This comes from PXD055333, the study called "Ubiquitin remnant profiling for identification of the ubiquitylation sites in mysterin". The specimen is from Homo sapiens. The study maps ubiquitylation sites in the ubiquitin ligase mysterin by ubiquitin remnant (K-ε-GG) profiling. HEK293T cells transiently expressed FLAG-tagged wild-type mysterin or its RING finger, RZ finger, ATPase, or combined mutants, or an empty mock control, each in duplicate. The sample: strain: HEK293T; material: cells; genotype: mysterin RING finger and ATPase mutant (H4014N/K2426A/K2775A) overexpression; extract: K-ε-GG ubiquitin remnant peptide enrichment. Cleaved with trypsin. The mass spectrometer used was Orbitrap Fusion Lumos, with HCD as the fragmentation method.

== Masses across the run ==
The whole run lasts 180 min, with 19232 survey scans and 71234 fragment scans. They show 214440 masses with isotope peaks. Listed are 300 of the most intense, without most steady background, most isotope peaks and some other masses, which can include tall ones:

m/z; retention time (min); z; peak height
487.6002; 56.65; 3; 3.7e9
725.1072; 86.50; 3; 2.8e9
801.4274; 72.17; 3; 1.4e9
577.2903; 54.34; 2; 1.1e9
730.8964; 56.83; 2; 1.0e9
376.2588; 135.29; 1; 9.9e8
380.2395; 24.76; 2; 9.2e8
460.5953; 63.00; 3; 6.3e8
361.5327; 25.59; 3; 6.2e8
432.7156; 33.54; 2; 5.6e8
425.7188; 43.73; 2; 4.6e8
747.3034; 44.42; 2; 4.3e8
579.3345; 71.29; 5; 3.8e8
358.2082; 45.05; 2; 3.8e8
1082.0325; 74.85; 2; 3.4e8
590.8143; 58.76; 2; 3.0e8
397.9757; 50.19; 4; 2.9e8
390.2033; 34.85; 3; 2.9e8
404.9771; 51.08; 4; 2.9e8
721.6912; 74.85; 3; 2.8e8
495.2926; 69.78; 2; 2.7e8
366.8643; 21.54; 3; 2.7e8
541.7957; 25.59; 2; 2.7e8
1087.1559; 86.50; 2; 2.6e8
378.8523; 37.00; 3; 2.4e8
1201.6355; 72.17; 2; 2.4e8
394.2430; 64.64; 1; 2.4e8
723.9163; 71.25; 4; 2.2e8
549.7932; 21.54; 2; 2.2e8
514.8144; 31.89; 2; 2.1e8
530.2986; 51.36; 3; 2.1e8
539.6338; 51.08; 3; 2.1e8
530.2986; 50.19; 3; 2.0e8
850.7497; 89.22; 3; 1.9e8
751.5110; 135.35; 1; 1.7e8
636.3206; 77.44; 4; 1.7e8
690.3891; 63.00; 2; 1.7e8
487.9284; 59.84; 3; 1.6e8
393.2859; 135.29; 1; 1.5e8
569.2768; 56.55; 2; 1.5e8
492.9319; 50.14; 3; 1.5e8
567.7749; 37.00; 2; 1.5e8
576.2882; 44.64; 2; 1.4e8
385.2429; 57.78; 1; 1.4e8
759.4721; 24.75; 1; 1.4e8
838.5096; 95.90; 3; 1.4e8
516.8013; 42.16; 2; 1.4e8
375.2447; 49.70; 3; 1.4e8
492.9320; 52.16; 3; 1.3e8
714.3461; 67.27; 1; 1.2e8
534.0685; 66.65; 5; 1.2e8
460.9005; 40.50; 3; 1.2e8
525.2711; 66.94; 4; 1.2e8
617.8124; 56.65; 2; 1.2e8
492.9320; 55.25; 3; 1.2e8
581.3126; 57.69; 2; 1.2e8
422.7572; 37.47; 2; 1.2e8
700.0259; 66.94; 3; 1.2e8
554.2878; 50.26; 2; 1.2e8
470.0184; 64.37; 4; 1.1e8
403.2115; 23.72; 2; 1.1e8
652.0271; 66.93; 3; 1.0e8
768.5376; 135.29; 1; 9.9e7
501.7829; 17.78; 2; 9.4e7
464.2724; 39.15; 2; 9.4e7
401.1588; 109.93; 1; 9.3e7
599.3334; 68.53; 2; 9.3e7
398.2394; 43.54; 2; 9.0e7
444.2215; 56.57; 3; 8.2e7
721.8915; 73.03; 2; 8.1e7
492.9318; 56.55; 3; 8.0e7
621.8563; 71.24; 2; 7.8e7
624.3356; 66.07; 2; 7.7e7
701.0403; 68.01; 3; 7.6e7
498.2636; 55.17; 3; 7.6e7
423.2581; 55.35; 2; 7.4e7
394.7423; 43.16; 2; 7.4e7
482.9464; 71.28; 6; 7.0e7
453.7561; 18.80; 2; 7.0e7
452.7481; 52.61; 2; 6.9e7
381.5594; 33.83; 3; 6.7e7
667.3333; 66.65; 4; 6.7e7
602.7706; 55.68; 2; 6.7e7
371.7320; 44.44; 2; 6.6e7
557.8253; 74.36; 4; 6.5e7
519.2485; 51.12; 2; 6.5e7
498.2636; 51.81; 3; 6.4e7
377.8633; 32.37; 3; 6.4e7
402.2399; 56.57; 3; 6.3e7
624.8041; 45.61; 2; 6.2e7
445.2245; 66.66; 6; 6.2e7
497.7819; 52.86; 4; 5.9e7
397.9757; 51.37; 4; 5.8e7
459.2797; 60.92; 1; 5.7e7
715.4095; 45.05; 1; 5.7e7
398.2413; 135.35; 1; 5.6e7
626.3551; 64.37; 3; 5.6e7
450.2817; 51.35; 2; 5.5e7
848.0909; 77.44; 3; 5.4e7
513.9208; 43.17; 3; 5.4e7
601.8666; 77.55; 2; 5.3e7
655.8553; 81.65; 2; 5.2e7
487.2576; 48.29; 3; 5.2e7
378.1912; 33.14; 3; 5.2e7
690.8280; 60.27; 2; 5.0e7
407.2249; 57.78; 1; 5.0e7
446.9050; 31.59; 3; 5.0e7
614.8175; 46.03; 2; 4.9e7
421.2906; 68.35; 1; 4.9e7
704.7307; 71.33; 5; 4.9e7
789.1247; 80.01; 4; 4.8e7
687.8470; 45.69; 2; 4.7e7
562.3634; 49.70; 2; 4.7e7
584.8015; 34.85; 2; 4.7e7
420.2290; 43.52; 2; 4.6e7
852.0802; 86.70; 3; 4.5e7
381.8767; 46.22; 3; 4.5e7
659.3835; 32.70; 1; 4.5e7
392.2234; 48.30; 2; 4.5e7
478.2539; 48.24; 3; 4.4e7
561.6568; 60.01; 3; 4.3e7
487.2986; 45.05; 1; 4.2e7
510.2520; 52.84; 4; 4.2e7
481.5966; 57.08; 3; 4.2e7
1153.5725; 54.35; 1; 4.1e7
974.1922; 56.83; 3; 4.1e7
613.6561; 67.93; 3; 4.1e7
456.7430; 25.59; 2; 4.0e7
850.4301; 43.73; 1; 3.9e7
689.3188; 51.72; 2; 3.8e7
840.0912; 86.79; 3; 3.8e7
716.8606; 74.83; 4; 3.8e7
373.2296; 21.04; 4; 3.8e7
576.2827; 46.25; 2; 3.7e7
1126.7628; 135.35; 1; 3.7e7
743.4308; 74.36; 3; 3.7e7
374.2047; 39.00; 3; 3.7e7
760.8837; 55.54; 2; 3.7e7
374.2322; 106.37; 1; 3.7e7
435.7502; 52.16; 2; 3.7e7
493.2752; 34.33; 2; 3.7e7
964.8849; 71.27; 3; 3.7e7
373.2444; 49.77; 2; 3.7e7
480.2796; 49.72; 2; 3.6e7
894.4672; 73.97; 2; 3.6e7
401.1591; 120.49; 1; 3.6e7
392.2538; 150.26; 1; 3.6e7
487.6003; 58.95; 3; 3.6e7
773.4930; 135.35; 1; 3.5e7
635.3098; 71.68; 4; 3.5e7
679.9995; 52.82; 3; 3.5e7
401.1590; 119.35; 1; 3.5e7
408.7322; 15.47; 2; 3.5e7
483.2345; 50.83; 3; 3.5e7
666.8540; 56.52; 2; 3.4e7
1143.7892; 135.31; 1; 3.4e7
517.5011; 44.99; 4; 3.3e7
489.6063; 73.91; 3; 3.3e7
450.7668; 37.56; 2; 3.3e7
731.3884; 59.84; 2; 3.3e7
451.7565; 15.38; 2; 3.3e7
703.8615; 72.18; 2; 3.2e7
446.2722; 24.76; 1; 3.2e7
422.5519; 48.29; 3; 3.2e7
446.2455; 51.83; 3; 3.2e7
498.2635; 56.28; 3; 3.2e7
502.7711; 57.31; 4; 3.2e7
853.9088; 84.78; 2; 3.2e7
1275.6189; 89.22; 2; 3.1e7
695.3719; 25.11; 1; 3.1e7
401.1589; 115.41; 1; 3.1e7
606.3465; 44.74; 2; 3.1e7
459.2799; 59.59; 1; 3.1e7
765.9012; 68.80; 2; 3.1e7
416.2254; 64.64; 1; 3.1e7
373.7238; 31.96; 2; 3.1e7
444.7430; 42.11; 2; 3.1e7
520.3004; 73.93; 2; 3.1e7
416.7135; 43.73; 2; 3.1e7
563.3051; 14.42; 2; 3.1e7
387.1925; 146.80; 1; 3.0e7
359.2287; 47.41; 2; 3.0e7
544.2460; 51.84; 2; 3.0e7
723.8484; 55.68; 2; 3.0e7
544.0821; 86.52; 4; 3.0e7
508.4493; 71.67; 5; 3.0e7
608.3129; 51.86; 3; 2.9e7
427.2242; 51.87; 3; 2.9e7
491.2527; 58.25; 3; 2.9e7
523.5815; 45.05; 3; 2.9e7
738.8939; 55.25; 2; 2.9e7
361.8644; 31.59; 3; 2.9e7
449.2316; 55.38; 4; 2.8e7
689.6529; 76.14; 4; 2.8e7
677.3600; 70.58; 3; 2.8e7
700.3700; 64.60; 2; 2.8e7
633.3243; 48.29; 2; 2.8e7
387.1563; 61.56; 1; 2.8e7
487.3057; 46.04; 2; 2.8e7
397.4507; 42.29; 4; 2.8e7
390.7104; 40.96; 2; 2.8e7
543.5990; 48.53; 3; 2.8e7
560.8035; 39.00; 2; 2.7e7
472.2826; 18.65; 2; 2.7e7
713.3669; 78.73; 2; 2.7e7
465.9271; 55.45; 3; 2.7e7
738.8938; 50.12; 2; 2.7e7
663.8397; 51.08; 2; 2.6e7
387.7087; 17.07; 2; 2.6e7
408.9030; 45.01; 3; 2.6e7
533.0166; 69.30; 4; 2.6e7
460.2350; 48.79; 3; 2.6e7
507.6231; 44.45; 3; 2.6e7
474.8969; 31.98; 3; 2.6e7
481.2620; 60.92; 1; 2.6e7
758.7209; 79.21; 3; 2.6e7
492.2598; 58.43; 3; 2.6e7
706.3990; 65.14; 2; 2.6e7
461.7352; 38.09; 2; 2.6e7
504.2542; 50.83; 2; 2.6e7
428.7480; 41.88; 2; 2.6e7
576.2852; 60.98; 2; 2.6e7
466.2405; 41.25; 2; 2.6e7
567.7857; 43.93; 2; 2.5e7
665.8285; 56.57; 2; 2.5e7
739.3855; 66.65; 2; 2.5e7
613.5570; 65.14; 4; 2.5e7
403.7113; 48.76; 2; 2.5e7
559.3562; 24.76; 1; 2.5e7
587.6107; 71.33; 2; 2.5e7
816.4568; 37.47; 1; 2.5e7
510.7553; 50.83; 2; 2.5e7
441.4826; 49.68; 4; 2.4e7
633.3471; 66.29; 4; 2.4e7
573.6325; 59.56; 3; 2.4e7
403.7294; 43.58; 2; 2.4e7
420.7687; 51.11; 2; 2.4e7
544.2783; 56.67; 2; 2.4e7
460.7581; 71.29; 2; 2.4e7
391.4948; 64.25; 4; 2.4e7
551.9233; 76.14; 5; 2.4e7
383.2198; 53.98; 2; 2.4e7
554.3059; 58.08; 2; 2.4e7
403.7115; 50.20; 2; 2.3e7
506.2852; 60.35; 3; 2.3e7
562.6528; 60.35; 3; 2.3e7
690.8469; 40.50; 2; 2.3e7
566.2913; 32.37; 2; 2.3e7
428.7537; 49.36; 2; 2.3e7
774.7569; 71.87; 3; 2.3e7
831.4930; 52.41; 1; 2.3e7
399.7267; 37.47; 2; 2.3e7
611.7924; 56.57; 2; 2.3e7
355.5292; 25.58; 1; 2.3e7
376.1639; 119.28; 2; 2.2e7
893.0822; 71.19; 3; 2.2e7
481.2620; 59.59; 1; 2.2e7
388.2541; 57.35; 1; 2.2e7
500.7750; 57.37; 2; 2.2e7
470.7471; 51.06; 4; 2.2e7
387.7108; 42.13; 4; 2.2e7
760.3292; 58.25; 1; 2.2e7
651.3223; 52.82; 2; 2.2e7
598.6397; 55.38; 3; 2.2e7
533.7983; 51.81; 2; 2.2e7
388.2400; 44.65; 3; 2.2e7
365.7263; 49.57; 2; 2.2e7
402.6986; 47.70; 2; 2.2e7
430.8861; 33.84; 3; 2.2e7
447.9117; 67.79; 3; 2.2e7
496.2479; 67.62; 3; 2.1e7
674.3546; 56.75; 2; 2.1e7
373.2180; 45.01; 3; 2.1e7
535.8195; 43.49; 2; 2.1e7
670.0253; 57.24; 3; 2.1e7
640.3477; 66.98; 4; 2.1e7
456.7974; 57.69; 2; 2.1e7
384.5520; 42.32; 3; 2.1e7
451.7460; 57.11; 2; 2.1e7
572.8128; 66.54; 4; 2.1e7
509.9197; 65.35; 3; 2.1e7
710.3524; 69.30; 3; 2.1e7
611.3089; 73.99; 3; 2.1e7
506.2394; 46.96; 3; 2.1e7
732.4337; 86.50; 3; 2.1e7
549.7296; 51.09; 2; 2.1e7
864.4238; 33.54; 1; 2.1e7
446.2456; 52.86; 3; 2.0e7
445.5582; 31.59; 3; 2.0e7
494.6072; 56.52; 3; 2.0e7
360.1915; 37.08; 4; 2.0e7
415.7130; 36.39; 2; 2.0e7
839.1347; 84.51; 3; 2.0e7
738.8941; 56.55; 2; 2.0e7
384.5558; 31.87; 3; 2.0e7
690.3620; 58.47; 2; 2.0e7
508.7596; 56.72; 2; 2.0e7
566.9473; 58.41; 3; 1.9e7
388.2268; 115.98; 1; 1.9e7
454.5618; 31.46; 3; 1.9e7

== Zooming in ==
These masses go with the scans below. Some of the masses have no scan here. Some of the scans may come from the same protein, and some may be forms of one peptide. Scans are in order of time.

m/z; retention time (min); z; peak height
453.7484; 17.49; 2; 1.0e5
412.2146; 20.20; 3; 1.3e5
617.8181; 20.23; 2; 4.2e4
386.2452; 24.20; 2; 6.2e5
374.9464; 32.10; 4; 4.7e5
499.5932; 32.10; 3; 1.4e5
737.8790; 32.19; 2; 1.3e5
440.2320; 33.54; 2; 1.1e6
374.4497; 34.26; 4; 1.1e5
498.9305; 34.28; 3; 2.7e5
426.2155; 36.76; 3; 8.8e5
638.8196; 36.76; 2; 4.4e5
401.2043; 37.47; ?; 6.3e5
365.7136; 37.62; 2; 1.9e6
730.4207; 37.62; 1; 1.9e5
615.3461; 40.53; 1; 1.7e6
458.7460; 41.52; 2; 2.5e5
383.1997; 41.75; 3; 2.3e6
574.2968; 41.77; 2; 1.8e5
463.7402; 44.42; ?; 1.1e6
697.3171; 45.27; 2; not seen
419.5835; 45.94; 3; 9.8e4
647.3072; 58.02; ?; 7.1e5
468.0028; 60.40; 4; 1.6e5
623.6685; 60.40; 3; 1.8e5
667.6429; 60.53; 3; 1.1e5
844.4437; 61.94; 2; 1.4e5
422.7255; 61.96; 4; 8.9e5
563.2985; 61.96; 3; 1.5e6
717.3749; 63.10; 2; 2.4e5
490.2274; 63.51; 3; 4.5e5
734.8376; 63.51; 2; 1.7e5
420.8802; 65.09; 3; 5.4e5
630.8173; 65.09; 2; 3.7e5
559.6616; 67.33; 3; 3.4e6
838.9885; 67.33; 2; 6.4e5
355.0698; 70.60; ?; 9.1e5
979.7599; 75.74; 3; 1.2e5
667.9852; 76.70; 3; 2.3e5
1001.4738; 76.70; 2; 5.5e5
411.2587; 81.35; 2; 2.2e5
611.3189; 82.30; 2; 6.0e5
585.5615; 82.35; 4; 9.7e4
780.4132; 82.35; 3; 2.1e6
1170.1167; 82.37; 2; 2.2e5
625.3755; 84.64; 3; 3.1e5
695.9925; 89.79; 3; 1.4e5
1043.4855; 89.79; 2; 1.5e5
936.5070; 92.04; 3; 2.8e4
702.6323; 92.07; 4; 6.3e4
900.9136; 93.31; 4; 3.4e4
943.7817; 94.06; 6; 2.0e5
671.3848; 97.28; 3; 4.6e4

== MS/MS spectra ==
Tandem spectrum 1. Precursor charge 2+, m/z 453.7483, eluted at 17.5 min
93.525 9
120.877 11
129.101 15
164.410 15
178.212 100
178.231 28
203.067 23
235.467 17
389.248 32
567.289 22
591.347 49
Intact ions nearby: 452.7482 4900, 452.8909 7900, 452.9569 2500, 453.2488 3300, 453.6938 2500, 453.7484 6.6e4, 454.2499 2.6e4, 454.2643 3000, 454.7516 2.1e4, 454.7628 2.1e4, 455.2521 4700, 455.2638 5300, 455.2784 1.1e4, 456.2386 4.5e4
Likeliest peptide: SDLTTK[GG]K
Certainty: highly likely, 95%
Alternative assignments: SDLTTKK[GG] (less likely, 5%)
Explained peaks, assuming the first: 389.25 = y2 | 591.35 = y4 | 203.07 = b2 | 129.10 = y1-H2O

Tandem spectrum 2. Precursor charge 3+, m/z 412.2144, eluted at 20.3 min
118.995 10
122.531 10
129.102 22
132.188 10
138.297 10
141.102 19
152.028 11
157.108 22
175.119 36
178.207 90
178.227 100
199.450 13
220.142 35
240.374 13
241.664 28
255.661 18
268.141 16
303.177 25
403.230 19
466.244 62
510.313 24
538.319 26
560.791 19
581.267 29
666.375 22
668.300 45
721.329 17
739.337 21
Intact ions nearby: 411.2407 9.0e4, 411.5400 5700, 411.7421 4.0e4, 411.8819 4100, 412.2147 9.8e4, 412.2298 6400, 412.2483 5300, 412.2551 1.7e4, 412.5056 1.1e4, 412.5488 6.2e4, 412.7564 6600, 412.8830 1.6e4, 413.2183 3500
Likeliest peptide: RPK[GG]ASDYQR
Certainty: almost certain, 99%
Explained peaks: 175.12 = y1 | 303.18 = y2 | 466.24 = y3 | 581.27 = y4 | 668.30 = y5 | 739.34 = y6 | 157.11 = y1-H2O | 721.33 = y6-H2O

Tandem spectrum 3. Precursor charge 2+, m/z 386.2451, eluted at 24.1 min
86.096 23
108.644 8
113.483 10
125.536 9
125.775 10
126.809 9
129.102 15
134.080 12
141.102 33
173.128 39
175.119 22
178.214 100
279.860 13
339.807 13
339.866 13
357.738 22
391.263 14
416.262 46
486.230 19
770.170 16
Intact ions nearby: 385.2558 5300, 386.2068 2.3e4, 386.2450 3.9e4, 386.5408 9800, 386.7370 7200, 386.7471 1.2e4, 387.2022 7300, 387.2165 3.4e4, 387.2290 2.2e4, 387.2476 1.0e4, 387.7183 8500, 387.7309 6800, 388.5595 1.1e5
Likeliest peptide: unassigned

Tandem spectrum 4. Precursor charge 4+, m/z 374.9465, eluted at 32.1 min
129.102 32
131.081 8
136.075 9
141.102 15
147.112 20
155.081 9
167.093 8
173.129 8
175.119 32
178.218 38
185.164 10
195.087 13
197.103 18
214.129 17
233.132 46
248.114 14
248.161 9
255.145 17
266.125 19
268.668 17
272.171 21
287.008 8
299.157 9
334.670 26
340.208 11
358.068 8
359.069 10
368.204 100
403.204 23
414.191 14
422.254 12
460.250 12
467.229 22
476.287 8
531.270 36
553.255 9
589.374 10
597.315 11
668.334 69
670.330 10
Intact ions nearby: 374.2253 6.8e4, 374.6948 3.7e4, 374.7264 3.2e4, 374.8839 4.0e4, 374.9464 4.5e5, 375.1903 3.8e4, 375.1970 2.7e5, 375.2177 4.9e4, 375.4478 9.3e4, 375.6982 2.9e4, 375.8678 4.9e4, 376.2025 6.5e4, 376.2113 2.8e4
Likeliest peptide: GRPGPVAGHHQMPR
Certainty: almost certain, 99%
Explained peaks: 175.12 = y1 | 272.17 = y2 | 531.27 = y4 | 668.33 = y5 | 334.67 = y5++ | 403.20 = y6++ | 467.23 = y8++ | 214.13 = b2 | 368.20 = b4 | 233.13 = b5++ | 255.15 = y2-NH3 | 197.10 = b2-NH3 | 340.21 = a4 | 155.08 = internal PG | 167.09 = internal GH-CO | 195.09 = internal GH | 266.13 = internal HQ

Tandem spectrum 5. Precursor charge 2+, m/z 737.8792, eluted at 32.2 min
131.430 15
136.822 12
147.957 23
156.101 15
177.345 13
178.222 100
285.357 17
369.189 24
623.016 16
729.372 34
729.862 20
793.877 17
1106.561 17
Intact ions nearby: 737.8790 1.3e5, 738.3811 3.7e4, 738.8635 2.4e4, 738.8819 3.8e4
Likeliest peptide: RPDNTAFK[GG]QQR
Certainty: about even, 60%
Alternative assignments: none of these (about even, 40%)
Explained peaks: 1106.56 = y8 | 369.19 = b3 | 729.37 = precursor-NH3++

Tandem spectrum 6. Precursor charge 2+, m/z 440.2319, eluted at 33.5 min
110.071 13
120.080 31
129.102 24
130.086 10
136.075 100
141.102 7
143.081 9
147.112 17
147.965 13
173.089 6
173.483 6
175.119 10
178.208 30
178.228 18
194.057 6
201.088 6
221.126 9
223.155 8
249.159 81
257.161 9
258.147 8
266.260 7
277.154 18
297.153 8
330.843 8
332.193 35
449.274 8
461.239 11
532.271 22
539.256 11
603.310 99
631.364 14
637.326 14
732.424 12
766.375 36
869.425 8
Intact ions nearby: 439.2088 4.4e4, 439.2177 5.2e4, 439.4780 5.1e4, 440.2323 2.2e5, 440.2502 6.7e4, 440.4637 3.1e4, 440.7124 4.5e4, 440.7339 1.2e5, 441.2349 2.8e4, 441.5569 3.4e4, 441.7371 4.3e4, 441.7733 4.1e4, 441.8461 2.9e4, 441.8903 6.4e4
Likeliest peptide: LYAAEGQK
Certainty: almost certain, 99%
Explained peaks: 147.11 = y1 | 332.19 = y3 | 461.24 = y4 | 532.27 = y5 | 603.31 = y6 | 766.38 = y7 | 277.15 = b2 | 129.10 = y1-H2O | 130.09 = y1-NH3 | 257.16 = y2-H2O | 258.15 = y2-NH3 | 249.16 = a2 | 143.08 = internal AA | 201.09 = internal AE | 136.08 = imm Y

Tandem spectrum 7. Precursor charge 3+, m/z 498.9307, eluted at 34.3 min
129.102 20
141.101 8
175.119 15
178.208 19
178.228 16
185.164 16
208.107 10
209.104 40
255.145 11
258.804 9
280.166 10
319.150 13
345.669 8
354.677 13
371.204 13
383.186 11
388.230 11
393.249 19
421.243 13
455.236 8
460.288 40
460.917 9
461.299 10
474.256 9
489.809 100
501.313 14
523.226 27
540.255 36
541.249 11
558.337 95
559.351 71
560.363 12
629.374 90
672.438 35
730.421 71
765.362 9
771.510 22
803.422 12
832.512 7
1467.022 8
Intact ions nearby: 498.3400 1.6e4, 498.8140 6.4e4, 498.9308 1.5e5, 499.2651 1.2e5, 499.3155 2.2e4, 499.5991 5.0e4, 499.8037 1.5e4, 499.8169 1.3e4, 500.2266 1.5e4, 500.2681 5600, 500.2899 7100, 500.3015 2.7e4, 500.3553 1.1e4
Likeliest peptide: HAQGEK[GG]TAGINVR
Certainty: almost certain, 99%
Explained peaks: 175.12 = y1 | 388.23 = y3 | 501.31 = y4 | 558.34 = y5 | 629.37 = y6 | 730.42 = y7 | 209.10 = b2 | 523.23 = b5 | 765.36 = b6 | 383.19 = b6++ | 371.20 = y3-NH3 | 319.15 = b3-H2O

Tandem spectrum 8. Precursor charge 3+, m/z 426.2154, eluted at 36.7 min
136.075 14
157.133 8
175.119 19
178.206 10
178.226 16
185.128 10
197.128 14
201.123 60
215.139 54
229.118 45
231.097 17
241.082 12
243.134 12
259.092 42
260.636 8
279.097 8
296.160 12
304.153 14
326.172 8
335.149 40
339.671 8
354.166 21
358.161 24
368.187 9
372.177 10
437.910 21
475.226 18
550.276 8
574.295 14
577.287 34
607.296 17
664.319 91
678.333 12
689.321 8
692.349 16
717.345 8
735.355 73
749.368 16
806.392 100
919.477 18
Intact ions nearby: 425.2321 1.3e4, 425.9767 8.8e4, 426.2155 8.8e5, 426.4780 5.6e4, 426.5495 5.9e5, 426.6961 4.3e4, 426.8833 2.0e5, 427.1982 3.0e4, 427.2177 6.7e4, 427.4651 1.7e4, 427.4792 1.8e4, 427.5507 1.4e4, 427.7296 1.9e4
Likeliest peptide: VEEIAASK[GG]C[Carbamidomethyl]R
Certainty: almost certain, 99%
Explained peaks: 175.12 = y1 | 335.15 = y2 | 577.29 = y3 | 664.32 = y4 | 735.36 = y5 | 806.39 = y6 | 919.48 = y7 | 229.12 = b2 | 358.16 = b3 | 717.35 = y5-H2O | 201.12 = a2 | 157.13 = internal IA-CO | 185.13 = internal IA | 215.14 = internal EI-CO | 231.10 = internal EE-CO | 241.08 = internal EE-H2O | 243.13 = internal EI | 259.09 = internal EE | 354.17 = internal EEI-H2O | 372.18 = internal EEI

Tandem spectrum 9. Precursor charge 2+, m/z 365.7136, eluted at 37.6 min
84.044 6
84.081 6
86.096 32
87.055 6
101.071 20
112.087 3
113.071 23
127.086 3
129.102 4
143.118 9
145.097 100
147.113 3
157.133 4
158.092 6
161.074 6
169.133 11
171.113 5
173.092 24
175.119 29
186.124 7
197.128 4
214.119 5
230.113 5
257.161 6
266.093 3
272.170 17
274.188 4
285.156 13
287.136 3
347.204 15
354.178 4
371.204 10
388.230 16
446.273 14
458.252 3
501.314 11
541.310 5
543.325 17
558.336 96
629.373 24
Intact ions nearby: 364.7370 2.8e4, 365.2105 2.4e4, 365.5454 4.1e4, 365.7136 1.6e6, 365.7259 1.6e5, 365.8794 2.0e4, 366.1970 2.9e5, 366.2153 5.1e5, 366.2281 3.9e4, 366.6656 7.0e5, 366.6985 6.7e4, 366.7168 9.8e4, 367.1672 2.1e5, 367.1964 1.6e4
Relative to scan 7, the neutral mass is about 764.36 Da lighter. The peaks in common include scan 7's y1, y3, y4, y5 and y6.
Likeliest peptide: TAGINVR
Certainty: almost certain, 99%
Explained peaks: 175.12 = y1 | 274.19 = y2 | 388.23 = y3 | 501.31 = y4 | 558.34 = y5 | 629.37 = y6 | 173.09 = b2 | 230.11 = b3 | 158.09 = y1-NH3 | 257.16 = y2-NH3 | 371.20 = y3-NH3 | 541.31 = y5-NH3 | 145.10 = a2 | 143.12 = internal GI-CO | 171.11 = internal GI | 186.12 = internal NV-CO | 214.12 = internal NV | 285.16 = internal GIN | 86.10 = imm L/I | 87.06 = imm N | 112.09 = imm R-NH3

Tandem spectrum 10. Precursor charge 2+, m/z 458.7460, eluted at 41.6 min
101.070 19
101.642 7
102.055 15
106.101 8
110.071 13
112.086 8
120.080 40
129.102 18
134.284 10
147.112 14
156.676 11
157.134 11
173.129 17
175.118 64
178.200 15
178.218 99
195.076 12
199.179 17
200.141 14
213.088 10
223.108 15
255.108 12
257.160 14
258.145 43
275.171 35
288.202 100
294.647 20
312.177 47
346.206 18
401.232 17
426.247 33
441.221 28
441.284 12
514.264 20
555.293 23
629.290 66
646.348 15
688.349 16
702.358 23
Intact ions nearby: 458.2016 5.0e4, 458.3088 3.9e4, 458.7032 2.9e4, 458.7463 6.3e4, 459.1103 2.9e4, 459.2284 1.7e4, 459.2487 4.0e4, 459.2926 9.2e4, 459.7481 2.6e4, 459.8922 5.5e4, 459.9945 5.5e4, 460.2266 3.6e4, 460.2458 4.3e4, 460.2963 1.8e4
Likeliest peptide: DRELDLR
Certainty: about even, 60%
Alternative assignments: none of these (about even, 40%)
Explained peaks: 175.12 = y1 | 288.20 = y2 | 401.23 = y6++ | 514.26 = b4 | 629.29 = b5 | 255.11 = b2-NH3 | 102.06 = imm E | 112.09 = imm R-NH3

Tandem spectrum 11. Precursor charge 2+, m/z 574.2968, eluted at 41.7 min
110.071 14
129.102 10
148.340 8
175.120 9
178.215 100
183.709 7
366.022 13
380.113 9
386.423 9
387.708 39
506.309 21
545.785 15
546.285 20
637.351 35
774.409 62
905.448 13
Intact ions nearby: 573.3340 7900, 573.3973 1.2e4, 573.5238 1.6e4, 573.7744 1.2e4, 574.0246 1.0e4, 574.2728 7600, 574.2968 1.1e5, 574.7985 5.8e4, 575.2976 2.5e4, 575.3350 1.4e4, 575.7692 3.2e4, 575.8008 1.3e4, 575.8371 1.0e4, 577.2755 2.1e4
Likeliest peptide: K[GG]MHMFIAR
Certainty: almost certain, 99%
Explained peaks: 175.12 = y1 | 506.31 = y4 | 637.35 = y5 | 774.41 = y6 | 387.71 = y6++ | 905.45 = y7 | 110.07 = imm H

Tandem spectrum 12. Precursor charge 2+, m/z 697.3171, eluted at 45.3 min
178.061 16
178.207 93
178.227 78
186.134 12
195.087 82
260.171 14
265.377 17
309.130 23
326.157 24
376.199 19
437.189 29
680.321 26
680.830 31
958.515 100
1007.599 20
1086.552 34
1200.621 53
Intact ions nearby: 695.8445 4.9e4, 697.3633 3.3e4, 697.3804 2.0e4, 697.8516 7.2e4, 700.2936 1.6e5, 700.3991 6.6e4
Likeliest peptide: none found

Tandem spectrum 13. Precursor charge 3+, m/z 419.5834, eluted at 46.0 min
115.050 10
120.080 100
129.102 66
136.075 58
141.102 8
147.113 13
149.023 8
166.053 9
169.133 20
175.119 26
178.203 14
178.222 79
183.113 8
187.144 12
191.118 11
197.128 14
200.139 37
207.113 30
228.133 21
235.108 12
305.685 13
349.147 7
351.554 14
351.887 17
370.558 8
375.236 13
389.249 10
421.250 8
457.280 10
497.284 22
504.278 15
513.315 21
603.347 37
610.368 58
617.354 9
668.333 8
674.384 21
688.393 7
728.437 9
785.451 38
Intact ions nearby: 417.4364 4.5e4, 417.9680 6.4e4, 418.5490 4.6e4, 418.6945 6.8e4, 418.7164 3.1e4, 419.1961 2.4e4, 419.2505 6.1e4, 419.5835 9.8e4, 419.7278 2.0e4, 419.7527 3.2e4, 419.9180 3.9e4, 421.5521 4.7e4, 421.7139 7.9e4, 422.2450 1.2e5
Likeliest peptide: FPVKPADLK[GG]K
Certainty: almost certain, 99%
Explained peaks: 147.11 = y1 | 389.25 = y2 | 617.35 = y4 | 688.39 = y5 | 785.45 = y6 | 457.28 = y7++ | 370.56 = y9+++ | 129.10 = y1-H2O | 228.13 = b4-NH3++ | 120.08 = imm F

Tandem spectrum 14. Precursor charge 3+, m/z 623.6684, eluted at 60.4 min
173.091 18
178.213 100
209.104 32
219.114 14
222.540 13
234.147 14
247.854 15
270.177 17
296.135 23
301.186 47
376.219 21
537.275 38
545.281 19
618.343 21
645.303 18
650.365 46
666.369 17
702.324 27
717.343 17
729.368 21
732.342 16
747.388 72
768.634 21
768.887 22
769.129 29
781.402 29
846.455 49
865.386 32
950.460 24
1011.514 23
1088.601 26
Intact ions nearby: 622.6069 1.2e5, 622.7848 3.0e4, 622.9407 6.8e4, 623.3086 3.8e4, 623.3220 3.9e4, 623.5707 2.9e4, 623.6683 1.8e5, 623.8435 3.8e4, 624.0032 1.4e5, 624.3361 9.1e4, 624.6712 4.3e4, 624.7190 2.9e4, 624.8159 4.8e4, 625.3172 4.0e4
Likeliest peptide: AHSIQIMK[GG]VEEIAASK
Certainty: almost certain, 99%
Explained peaks: 234.15 = y2 | 376.22 = y4 | 618.34 = y6 | 747.39 = y7 | 846.46 = y8 | 1088.60 = y9 | 209.10 = b2 | 296.14 = b3 | 537.28 = b5 | 650.37 = b6 | 781.40 = b7 | 729.37 = y7-H2O

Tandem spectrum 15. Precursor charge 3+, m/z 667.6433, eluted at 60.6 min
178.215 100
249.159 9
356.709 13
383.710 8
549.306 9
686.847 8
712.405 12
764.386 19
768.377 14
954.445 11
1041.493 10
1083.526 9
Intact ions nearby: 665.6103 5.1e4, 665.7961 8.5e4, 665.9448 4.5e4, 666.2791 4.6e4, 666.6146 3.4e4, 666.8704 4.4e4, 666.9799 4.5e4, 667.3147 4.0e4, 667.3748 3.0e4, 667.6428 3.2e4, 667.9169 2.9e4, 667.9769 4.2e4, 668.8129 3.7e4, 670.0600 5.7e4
Likeliest peptide: LYKYDYNSGEELESYK
Certainty: about even, 60%
Alternative assignments: none of these (about even, 40%)
Explained peaks: 768.38 = y6 | 954.45 = y8 | 1041.49 = y9 | 249.16 = a2

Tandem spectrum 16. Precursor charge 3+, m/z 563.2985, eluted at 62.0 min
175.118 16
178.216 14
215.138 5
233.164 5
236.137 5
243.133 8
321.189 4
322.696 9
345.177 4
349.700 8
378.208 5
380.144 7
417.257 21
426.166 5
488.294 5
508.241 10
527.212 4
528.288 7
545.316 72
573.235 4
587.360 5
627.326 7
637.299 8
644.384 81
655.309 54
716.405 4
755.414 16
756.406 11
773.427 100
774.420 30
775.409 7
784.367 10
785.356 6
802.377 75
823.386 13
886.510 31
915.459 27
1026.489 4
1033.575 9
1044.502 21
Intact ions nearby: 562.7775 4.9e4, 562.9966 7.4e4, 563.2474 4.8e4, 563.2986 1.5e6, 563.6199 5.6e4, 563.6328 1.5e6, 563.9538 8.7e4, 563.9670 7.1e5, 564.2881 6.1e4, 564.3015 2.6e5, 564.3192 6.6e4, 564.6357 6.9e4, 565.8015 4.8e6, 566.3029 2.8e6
Likeliest peptide: KTDYFFLEVQK[GG]R
Certainty: almost certain, 99%
Explained peaks: 175.12 = y1 | 417.26 = y2 | 545.32 = y3 | 644.38 = y4 | 322.70 = y4++ | 773.43 = y5 | 886.51 = y6 | 1033.58 = y7 | 345.18 = b3 | 508.24 = b4 | 655.31 = b5 | 802.38 = b6 | 915.46 = b7 | 1044.50 = b8 | 528.29 = y3-NH3 | 755.41 = y5-H2O | 756.41 = y5-NH3 | 378.21 = y5-H2O++ | 637.30 = b5-H2O | 784.37 = b6-H2O | 785.36 = b6-NH3 | 1026.49 = b8-H2O | 215.14 = internal LE-CO | 243.13 = internal LE | 380.14 = internal TDY | 426.17 = internal DYF | 527.21 = internal TDYF | 573.24 = internal DYFF

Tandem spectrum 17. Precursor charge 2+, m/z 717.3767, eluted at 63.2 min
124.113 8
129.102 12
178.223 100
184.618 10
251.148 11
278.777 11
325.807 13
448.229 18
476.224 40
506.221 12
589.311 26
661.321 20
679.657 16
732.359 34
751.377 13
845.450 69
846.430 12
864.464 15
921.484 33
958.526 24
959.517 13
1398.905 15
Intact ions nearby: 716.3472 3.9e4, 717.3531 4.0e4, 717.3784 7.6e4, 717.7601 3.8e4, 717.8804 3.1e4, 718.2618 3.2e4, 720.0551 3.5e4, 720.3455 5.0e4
Likeliest peptide: [Gln->pyro-Glu]-QVQHILASASPSGR
Certainty: highly likely, 90%
Explained peaks: 661.32 = y7 | 732.36 = y8 | 845.45 = y9 | 958.53 = y10 | 476.22 = b4 | 589.31 = b5 | 448.23 = a4 | 251.15 = internal HI

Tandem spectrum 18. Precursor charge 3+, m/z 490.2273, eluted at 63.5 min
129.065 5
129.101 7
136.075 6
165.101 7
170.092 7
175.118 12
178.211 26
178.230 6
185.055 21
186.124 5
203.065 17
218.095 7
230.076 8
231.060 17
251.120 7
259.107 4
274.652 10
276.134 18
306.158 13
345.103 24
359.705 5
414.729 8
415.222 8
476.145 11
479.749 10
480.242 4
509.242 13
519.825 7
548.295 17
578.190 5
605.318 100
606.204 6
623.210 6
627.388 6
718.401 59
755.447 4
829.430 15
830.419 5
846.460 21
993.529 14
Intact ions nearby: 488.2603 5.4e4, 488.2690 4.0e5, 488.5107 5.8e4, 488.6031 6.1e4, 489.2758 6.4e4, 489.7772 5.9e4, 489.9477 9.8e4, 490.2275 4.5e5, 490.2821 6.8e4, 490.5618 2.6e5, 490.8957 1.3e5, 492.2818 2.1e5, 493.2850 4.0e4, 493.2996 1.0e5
Likeliest peptide: DDNMFQIGK[GG]MR
Certainty: almost certain, 99%
Explained peaks: 175.12 = y1 | 306.16 = y2 | 548.30 = y3 | 274.65 = y3++ | 605.32 = y4 | 718.40 = y5 | 359.71 = y5++ | 846.46 = y6 | 993.53 = y7 | 231.06 = b2 | 345.10 = b3 | 476.15 = b4 | 623.21 = b5 | 829.43 = y6-NH3 | 415.22 = y6-NH3++ | 203.07 = a2 | 230.08 = internal DN | 276.13 = internal FQ

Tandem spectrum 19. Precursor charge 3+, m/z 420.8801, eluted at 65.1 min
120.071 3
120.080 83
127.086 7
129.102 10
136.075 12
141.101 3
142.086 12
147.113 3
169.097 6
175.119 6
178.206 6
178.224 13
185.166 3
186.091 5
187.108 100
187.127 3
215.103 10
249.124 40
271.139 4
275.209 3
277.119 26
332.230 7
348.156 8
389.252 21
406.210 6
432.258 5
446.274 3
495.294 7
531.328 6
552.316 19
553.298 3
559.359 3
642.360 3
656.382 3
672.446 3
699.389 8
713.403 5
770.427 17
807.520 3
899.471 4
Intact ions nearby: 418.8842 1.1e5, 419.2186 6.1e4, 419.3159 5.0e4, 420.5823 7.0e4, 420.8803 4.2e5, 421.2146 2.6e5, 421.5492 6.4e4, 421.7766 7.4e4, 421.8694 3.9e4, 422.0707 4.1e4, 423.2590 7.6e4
Likeliest peptide: DVFEAFYK[GG]K
Certainty: almost certain, 99%
Explained peaks: 147.11 = y1 | 389.25 = y2 | 552.32 = y3 | 699.39 = y4 | 770.43 = y5 | 899.47 = y6 | 215.10 = b2 | 129.10 = y1-H2O | 187.11 = a2 | 249.12 = internal FE-CO | 277.12 = internal FE | 348.16 = internal FEA | 406.21 = internal YK[GG] | 120.08 = imm F | 136.08 = imm Y

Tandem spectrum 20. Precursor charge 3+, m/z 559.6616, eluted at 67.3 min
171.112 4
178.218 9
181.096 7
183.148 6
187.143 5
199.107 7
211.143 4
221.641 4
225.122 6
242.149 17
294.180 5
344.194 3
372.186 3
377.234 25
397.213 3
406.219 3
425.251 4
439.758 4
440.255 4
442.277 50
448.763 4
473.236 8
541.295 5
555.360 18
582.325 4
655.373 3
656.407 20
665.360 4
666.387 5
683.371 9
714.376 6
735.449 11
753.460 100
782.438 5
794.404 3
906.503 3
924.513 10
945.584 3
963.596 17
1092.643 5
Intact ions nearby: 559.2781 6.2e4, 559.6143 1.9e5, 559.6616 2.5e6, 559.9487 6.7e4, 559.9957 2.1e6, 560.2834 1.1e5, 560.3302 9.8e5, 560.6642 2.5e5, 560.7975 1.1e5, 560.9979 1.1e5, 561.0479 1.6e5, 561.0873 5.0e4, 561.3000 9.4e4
Likeliest peptide: IQTK[GG]EPLPTLPLGR
Certainty: almost certain, 99%
Explained peaks: 442.28 = y4 | 221.64 = y4++ | 555.36 = y5 | 656.41 = y6 | 753.46 = y7 | 377.23 = y7++ | 963.60 = y9 | 1092.64 = y10 | 782.44 = y13++ | 242.15 = b2 | 714.38 = b5 | 406.22 = b6++ | 924.51 = b7 | 425.25 = y4-NH3 | 735.45 = y7-H2O | 945.58 = y9-H2O | 225.12 = b2-NH3 | 794.40 = b6-NH3 | 397.21 = b6-H2O++ | 906.50 = b7-H2O | 171.11 = internal LG | 181.10 = internal PT-H2O | 183.15 = internal PL-CO | 199.11 = internal PT | 211.14 = internal PL | 344.19 = internal TK[GG] | 372.19 = internal K[GG]E | 473.24 = internal TK[GG]E | 582.33 = internal K[GG]EPL

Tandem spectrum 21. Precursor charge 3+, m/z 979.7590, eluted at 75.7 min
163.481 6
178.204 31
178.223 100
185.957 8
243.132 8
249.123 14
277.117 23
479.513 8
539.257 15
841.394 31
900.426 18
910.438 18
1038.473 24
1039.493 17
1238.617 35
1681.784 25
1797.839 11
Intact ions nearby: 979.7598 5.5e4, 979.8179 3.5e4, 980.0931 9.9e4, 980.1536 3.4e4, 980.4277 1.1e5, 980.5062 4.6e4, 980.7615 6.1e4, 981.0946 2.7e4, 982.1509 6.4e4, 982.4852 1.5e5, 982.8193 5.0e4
Likeliest peptide: EFLESQEDYDPC[Carbamidomethyl]WSLQEK[GG]YNSR
Certainty: about even, 60%
Alternative assignments: none of these (about even, 40%)
Explained peaks: 539.26 = y4 | 910.44 = y6 | 1238.62 = y9 | 1681.78 = y12 | 841.39 = y12++ | 277.12 = b2 | 249.12 = a2

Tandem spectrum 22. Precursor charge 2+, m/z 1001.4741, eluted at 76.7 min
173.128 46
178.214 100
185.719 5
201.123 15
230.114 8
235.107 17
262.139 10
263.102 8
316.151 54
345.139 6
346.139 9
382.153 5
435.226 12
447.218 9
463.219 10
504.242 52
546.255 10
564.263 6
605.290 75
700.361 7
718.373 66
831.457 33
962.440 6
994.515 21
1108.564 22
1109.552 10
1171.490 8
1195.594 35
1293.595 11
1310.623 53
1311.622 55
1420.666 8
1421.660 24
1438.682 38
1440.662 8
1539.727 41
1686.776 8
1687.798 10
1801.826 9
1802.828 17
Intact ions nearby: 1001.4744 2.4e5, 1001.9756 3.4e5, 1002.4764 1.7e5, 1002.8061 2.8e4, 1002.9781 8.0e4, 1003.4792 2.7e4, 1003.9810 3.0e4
Likeliest peptide: TVDFTQDSNYLLTGGQDK
Certainty: almost certain, 99%
Explained peaks: 262.14 = y2 | 447.22 = y4 | 504.24 = y5 | 605.29 = y6 | 718.37 = y7 | 831.46 = y8 | 994.52 = y9 | 1108.56 = y10 | 1195.59 = y11 | 1310.62 = y12 | 1438.68 = y13 | 1539.73 = y14 | 1801.83 = y16 | 201.12 = b2 | 316.15 = b3 | 463.22 = b4 | 564.26 = b5 | 1171.49 = b10 | 700.36 = y7-H2O | 1293.60 = y12-NH3 | 1420.67 = y13-H2O | 1421.66 = y13-NH3 | 546.26 = b5-H2O | 173.13 = a2 | 435.23 = a4 | 230.11 = internal TQ | 235.11 = internal DF-CO | 263.10 = internal DF | 345.14 = internal TQD | 1311.62 = y12 13C | 1802.83 = y16 13C

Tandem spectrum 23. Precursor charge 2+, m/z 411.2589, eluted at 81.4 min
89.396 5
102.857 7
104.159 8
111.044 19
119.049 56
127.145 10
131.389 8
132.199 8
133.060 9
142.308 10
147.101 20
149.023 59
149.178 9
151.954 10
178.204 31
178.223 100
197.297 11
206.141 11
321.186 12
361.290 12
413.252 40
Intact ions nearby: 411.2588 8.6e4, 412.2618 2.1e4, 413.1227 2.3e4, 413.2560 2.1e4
Likeliest peptide: no confident match

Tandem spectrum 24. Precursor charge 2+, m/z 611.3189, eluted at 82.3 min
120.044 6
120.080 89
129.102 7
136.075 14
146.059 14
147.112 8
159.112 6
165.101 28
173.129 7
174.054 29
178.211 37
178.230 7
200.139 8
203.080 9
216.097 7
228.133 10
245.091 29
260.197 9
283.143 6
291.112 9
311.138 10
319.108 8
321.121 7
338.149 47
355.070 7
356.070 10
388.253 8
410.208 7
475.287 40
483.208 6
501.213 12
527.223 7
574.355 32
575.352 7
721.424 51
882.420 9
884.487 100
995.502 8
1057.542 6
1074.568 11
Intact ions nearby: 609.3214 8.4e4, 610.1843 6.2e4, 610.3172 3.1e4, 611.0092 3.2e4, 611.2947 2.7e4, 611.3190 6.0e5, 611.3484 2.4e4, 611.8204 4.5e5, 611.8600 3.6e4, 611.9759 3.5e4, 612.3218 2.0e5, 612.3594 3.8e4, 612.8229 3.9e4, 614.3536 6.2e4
Likeliest peptide: FW[Trp->Kynurenin]YFVSQLK
Certainty: highly likely, 90%
Explained peaks: 147.11 = y1 | 260.20 = y2 | 388.25 = y3 | 475.29 = y4 | 574.36 = y5 | 721.42 = y6 | 884.49 = y7 | 1074.57 = y8 | 338.15 = b2 | 501.21 = b3 | 129.10 = y1-H2O | 1057.54 = y8-NH3 | 216.10 = internal SQ | 283.14 = internal YF-CO | 311.14 = internal YF | 410.21 = internal YFV | 120.08 = imm F | 136.08 = imm Y

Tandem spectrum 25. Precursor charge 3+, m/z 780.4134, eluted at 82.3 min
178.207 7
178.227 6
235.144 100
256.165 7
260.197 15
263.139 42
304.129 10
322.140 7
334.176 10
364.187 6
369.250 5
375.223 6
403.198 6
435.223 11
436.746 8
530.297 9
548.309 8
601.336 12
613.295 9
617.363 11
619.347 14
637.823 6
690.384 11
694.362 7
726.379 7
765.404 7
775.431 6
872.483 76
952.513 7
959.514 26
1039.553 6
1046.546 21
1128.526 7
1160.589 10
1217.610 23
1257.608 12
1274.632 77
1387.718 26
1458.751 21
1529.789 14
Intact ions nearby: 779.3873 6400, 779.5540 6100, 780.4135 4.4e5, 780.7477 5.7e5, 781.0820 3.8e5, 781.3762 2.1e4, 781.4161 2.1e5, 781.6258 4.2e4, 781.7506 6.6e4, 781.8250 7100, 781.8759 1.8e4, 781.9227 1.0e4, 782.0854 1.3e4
Likeliest peptide: YVASYLLAALGGNSSPSAK[GG]DIK
Certainty: almost certain, 99%
Explained peaks: 260.20 = y2 | 375.22 = y3 | 617.36 = y4 | 775.43 = y6 | 872.48 = y7 | 436.75 = y7++ | 959.51 = y8 | 1046.55 = y9 | 1160.59 = y10 | 1217.61 = y11 | 1274.63 = y12 | 637.82 = y12++ | 1387.72 = y13 | 694.36 = y13++ | 1458.75 = y14 | 1529.79 = y15 | 765.40 = y15++ | 263.14 = b2 | 334.18 = b3 | 952.51 = b9 | 1257.61 = y12-NH3 | 403.20 = b4-H2O | 235.14 = a2 | 256.17 = internal LAA | 304.13 = internal ASY-H2O | 322.14 = internal ASY | 364.19 = internal SYL | 369.25 = internal LLAA | 435.22 = internal ASYL | 613.30 = internal PSAK[GG]D | 726.38 = internal PSAK[GG]DI

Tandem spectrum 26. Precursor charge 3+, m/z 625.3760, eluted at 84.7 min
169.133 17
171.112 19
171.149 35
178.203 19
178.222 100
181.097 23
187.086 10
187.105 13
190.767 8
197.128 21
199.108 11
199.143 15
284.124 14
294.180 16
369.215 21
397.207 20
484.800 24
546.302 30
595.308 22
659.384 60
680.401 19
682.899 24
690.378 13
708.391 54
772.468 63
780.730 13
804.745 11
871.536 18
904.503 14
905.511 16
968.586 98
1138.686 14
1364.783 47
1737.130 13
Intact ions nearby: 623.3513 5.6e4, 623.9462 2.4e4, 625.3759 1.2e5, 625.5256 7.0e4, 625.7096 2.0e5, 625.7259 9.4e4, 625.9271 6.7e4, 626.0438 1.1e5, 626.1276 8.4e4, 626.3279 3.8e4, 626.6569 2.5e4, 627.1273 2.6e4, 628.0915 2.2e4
Likeliest peptide: VVPTLPEGLPVLLEK[GG]R
Certainty: almost certain, 99%
Explained peaks: 546.30 = y3 | 659.38 = y4 | 772.47 = y5 | 871.54 = y6 | 968.59 = y7 | 484.80 = y7++ | 1138.69 = y9 | 1364.78 = y11 | 682.90 = y11++ | 199.14 = b2 | 171.15 = a2 | 169.13 = internal VP-CO | 171.11 = internal GL | 181.10 = internal PT-H2O | 197.13 = internal VP | 199.11 = internal PT | 284.12 = internal PEG | 397.21 = internal LPEG | 595.31 = internal PTLPEG

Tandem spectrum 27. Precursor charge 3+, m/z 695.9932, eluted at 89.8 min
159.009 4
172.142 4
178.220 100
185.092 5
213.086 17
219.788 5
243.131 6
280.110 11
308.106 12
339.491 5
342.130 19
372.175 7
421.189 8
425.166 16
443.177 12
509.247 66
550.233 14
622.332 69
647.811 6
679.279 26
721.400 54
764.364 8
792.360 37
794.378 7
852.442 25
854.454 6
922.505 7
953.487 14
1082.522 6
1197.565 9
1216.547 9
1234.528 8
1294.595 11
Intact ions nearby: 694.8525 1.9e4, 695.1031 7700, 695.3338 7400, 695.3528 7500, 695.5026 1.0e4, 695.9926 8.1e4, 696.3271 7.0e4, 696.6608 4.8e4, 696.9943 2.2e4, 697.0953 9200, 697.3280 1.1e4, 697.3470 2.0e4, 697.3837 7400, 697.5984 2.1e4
Likeliest peptide: C[Carbamidomethyl]FIEEIPDETMVIGNYR
Certainty: almost certain, 99%
Explained peaks: 509.25 = y4 | 622.33 = y5 | 721.40 = y6 | 852.44 = y7 | 953.49 = y8 | 1082.52 = y9 | 1197.57 = y10 | 1294.60 = y11 | 647.81 = y11++ | 308.11 = b2 | 421.19 = b3 | 550.23 = b4 | 679.28 = b5 | 792.36 = b6 | 1234.53 = b10 | 280.11 = a2 | 764.36 = a6 | 185.09 = internal PD-CO | 213.09 = internal PD | 342.13 = internal PDE | 372.18 = internal IEE | 443.18 = internal PDET

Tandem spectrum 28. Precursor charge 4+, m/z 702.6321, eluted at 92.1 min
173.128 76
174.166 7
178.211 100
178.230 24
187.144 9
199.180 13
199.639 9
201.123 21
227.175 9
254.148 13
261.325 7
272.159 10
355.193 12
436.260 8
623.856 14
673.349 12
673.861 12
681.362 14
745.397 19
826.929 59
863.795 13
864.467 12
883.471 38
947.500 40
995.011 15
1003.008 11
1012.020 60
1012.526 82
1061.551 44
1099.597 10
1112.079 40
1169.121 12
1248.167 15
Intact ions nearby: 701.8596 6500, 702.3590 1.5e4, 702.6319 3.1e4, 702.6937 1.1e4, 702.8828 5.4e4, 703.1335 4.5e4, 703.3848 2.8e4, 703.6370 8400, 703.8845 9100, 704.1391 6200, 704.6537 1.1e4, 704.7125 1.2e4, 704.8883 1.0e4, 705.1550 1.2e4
Likeliest peptide: SILGTLTVEQIYQDRDQFAK[GG]LVR
Certainty: highly likely, 90%
Explained peaks: 623.86 = y9++ | 681.36 = y10++ | 745.40 = y11++ | 826.93 = y12++ | 883.47 = y13++ | 947.50 = y14++ | 1012.02 = y15++ | 1061.55 = y16++ | 1112.08 = y17++ | 201.12 = b2 | 1003.01 = y15-H2O++ | 173.13 = a2 | 199.18 = internal IL-CO | 227.18 = internal IL | 254.15 = internal LGT-H2O | 272.16 = internal LGT | 1012.53 = y15++ 13C

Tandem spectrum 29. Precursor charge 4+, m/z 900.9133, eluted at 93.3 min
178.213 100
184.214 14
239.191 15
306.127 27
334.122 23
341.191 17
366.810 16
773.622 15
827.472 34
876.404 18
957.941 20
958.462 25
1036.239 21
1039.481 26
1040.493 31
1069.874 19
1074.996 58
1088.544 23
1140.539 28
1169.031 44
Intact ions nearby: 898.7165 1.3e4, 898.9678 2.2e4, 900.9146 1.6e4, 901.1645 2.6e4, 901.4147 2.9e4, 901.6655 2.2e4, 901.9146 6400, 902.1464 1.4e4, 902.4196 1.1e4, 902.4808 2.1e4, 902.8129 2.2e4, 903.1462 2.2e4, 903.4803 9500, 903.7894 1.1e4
Likeliest peptide: M[Oxidation]WPLAFGSGMGLGMAYSNC[Carbamidomethyl]QHDFQAPYLLHGK
Certainty: highly likely, 85%
Alternative assignments: none of these (less likely, 15%)
Explained peaks: 341.19 = y3 | 827.47 = y7 | 957.94 = y16++ | 1039.48 = y17++ | 1075.00 = y18++ | 1140.54 = y19++ | 1169.03 = y20++ | 334.12 = b2 | 306.13 = a2

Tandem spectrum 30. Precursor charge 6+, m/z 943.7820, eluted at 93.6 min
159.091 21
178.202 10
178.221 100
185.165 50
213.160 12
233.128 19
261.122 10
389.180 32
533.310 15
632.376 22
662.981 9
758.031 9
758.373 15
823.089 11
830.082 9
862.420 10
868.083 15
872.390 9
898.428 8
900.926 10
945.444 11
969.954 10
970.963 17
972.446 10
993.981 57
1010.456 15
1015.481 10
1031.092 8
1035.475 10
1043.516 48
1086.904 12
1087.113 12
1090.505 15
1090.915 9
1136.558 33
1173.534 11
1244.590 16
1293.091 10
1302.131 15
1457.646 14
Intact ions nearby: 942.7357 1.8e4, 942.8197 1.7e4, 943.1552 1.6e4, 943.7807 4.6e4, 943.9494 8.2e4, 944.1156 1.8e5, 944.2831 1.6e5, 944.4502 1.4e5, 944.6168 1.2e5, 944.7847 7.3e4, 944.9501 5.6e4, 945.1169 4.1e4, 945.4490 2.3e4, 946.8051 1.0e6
Likeliest peptide: none found

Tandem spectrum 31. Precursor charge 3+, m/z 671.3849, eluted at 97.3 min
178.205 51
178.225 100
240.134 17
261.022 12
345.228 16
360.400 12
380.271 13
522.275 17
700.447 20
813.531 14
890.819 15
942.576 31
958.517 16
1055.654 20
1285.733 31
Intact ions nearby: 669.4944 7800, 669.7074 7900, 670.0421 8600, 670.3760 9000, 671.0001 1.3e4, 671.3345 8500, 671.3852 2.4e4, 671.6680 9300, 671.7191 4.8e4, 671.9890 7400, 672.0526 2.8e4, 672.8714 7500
Likeliest peptide: ASVENLLTEIEILK[GG]GIR
Certainty: highly likely, 90%
Explained peaks: 345.23 = y3 | 700.45 = y5 | 813.53 = y6 | 942.58 = y7 | 1055.65 = y8 | 1285.73 = y10 | 240.13 = b3-H2O

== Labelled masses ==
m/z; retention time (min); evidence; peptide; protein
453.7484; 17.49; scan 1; SDLTTK[GG]K (site uncertain); RAB1B (or a close relative)
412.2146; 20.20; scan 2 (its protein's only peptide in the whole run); RPK[GG]ASDYQR; TGOLN2 (rests on one peptide)
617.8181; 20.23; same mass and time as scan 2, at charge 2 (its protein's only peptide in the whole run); RPK[GG]ASDYQR; TGOLN2 (rests on one peptide)
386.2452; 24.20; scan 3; no label; -
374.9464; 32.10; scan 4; GRPGPVAGHHQMPR; SEC31A
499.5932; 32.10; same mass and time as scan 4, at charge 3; GRPGPVAGHHQMPR; SEC31A
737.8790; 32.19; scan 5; RPDNTAFK[GG]QQR (uncertain); TMEM30A, if the peptide is right
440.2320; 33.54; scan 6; LYAAEGQK; CUL4B
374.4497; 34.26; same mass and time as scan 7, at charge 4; HAQGEK[GG]TAGINVR; CCT4
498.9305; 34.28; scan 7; HAQGEK[GG]TAGINVR; CCT4
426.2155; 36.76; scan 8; VEEIAASK[GG]C[Carbamidomethyl]R; RPL18A
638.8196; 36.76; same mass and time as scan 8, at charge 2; VEEIAASK[GG]C[Carbamidomethyl]R; RPL18A
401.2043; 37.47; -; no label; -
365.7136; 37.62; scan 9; TAGINVR; CCT4
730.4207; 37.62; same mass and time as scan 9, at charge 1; TAGINVR; CCT4
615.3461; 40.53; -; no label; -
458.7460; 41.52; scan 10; DRELDLR (uncertain); -
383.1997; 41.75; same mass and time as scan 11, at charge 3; K[GG]MHMFIAR; ZZEF1
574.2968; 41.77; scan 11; K[GG]MHMFIAR; ZZEF1
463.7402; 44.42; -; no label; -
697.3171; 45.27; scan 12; no label; -
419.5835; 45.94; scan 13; FPVKPADLK[GG]K; CUL4B
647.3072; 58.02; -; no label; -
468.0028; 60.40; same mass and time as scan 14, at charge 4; AHSIQIMK[GG]VEEIAASK; RPL18A
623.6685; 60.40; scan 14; AHSIQIMK[GG]VEEIAASK; RPL18A
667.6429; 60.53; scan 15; LYKYDYNSGEELESYK (uncertain); STRAP, if the peptide is right
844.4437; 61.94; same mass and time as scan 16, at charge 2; KTDYFFLEVQK[GG]R; ZZEF1
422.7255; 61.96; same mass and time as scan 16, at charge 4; KTDYFFLEVQK[GG]R; ZZEF1
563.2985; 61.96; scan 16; KTDYFFLEVQK[GG]R; ZZEF1
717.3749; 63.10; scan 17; [Gln->pyro-Glu]-QVQHILASASPSGR; SEC31A
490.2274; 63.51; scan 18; DDNMFQIGK[GG]MR; SUB1
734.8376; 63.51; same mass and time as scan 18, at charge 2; DDNMFQIGK[GG]MR; SUB1
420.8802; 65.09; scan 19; DVFEAFYK[GG]K; CUL4B (or a close relative)
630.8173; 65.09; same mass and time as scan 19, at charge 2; DVFEAFYK[GG]K; CUL4B (or a close relative)
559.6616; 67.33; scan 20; IQTK[GG]EPLPTLPLGR; HTRA2
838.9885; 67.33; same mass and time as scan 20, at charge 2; IQTK[GG]EPLPTLPLGR; HTRA2
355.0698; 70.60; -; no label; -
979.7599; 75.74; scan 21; EFLESQEDYDPC[Carbamidomethyl]WSLQEK[GG]YNSR (uncertain); ARFGAP1, if the peptide is right
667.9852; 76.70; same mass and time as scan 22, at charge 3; TVDFTQDSNYLLTGGQDK; STRAP
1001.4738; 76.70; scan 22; TVDFTQDSNYLLTGGQDK; STRAP
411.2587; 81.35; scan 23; no label; -
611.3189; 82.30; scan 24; FW[Trp->Kynurenin]YFVSQLK; RPL18A
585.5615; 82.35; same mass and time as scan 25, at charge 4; YVASYLLAALGGNSSPSAK[GG]DIK; RPLP2
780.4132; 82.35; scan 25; YVASYLLAALGGNSSPSAK[GG]DIK; RPLP2
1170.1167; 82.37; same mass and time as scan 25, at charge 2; YVASYLLAALGGNSSPSAK[GG]DIK; RPLP2
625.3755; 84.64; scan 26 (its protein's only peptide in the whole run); VVPTLPEGLPVLLEK[GG]R; UBN2 (rests on one peptide)
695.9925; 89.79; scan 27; C[Carbamidomethyl]FIEEIPDETMVIGNYR; TMED4 (or a close relative)
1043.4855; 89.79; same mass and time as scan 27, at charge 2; C[Carbamidomethyl]FIEEIPDETMVIGNYR; TMED4 (or a close relative)
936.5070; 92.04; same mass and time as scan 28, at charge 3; SILGTLTVEQIYQDRDQFAK[GG]LVR; FLOT2
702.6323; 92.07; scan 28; SILGTLTVEQIYQDRDQFAK[GG]LVR; FLOT2
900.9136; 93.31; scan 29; M[Oxidation]WPLAFGSGMGLGMAYSNC[Carbamidomethyl]QHDFQAPYLLHGK; MICOS10
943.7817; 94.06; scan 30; no label; -
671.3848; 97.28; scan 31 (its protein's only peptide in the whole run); ASVENLLTEIEILK[GG]GIR; ULK3 (rests on one peptide)

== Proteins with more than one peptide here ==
- Scans 4 and 17: 2 peptides of Protein transport protein Sec31A (SEC31A, O94979). These scans cover residues 179-192 and 812-825 of its 1220 residues.
- Scans 6, 13 and 19: 3 peptides of Cullin-4B (CUL4B, Q13620). These scans cover residues 396-403, 601-609 and 879-888 of its 913 residues. 1 of the peptides could also come from a close relative.
- Scans 7 and 9: 2 peptides of T-complex protein 1 subunit delta (CCT4, P50991). These scans cover residues 484-496 of its 539 residues.
- Scans 8, 14 and 24: 3 peptides of Large ribosomal subunit protein eL20 (RPL18A, Q02543). These scans cover residues 44-52 and 121-138 of its 176 residues.
- Scans 11 and 16: 2 peptides of Zinc finger ZZ-type and EF-hand domain-containing protein 1 (ZZEF1, O43149). These scans cover residues 1765-1772 and 2491-2502 of its 2961 residues.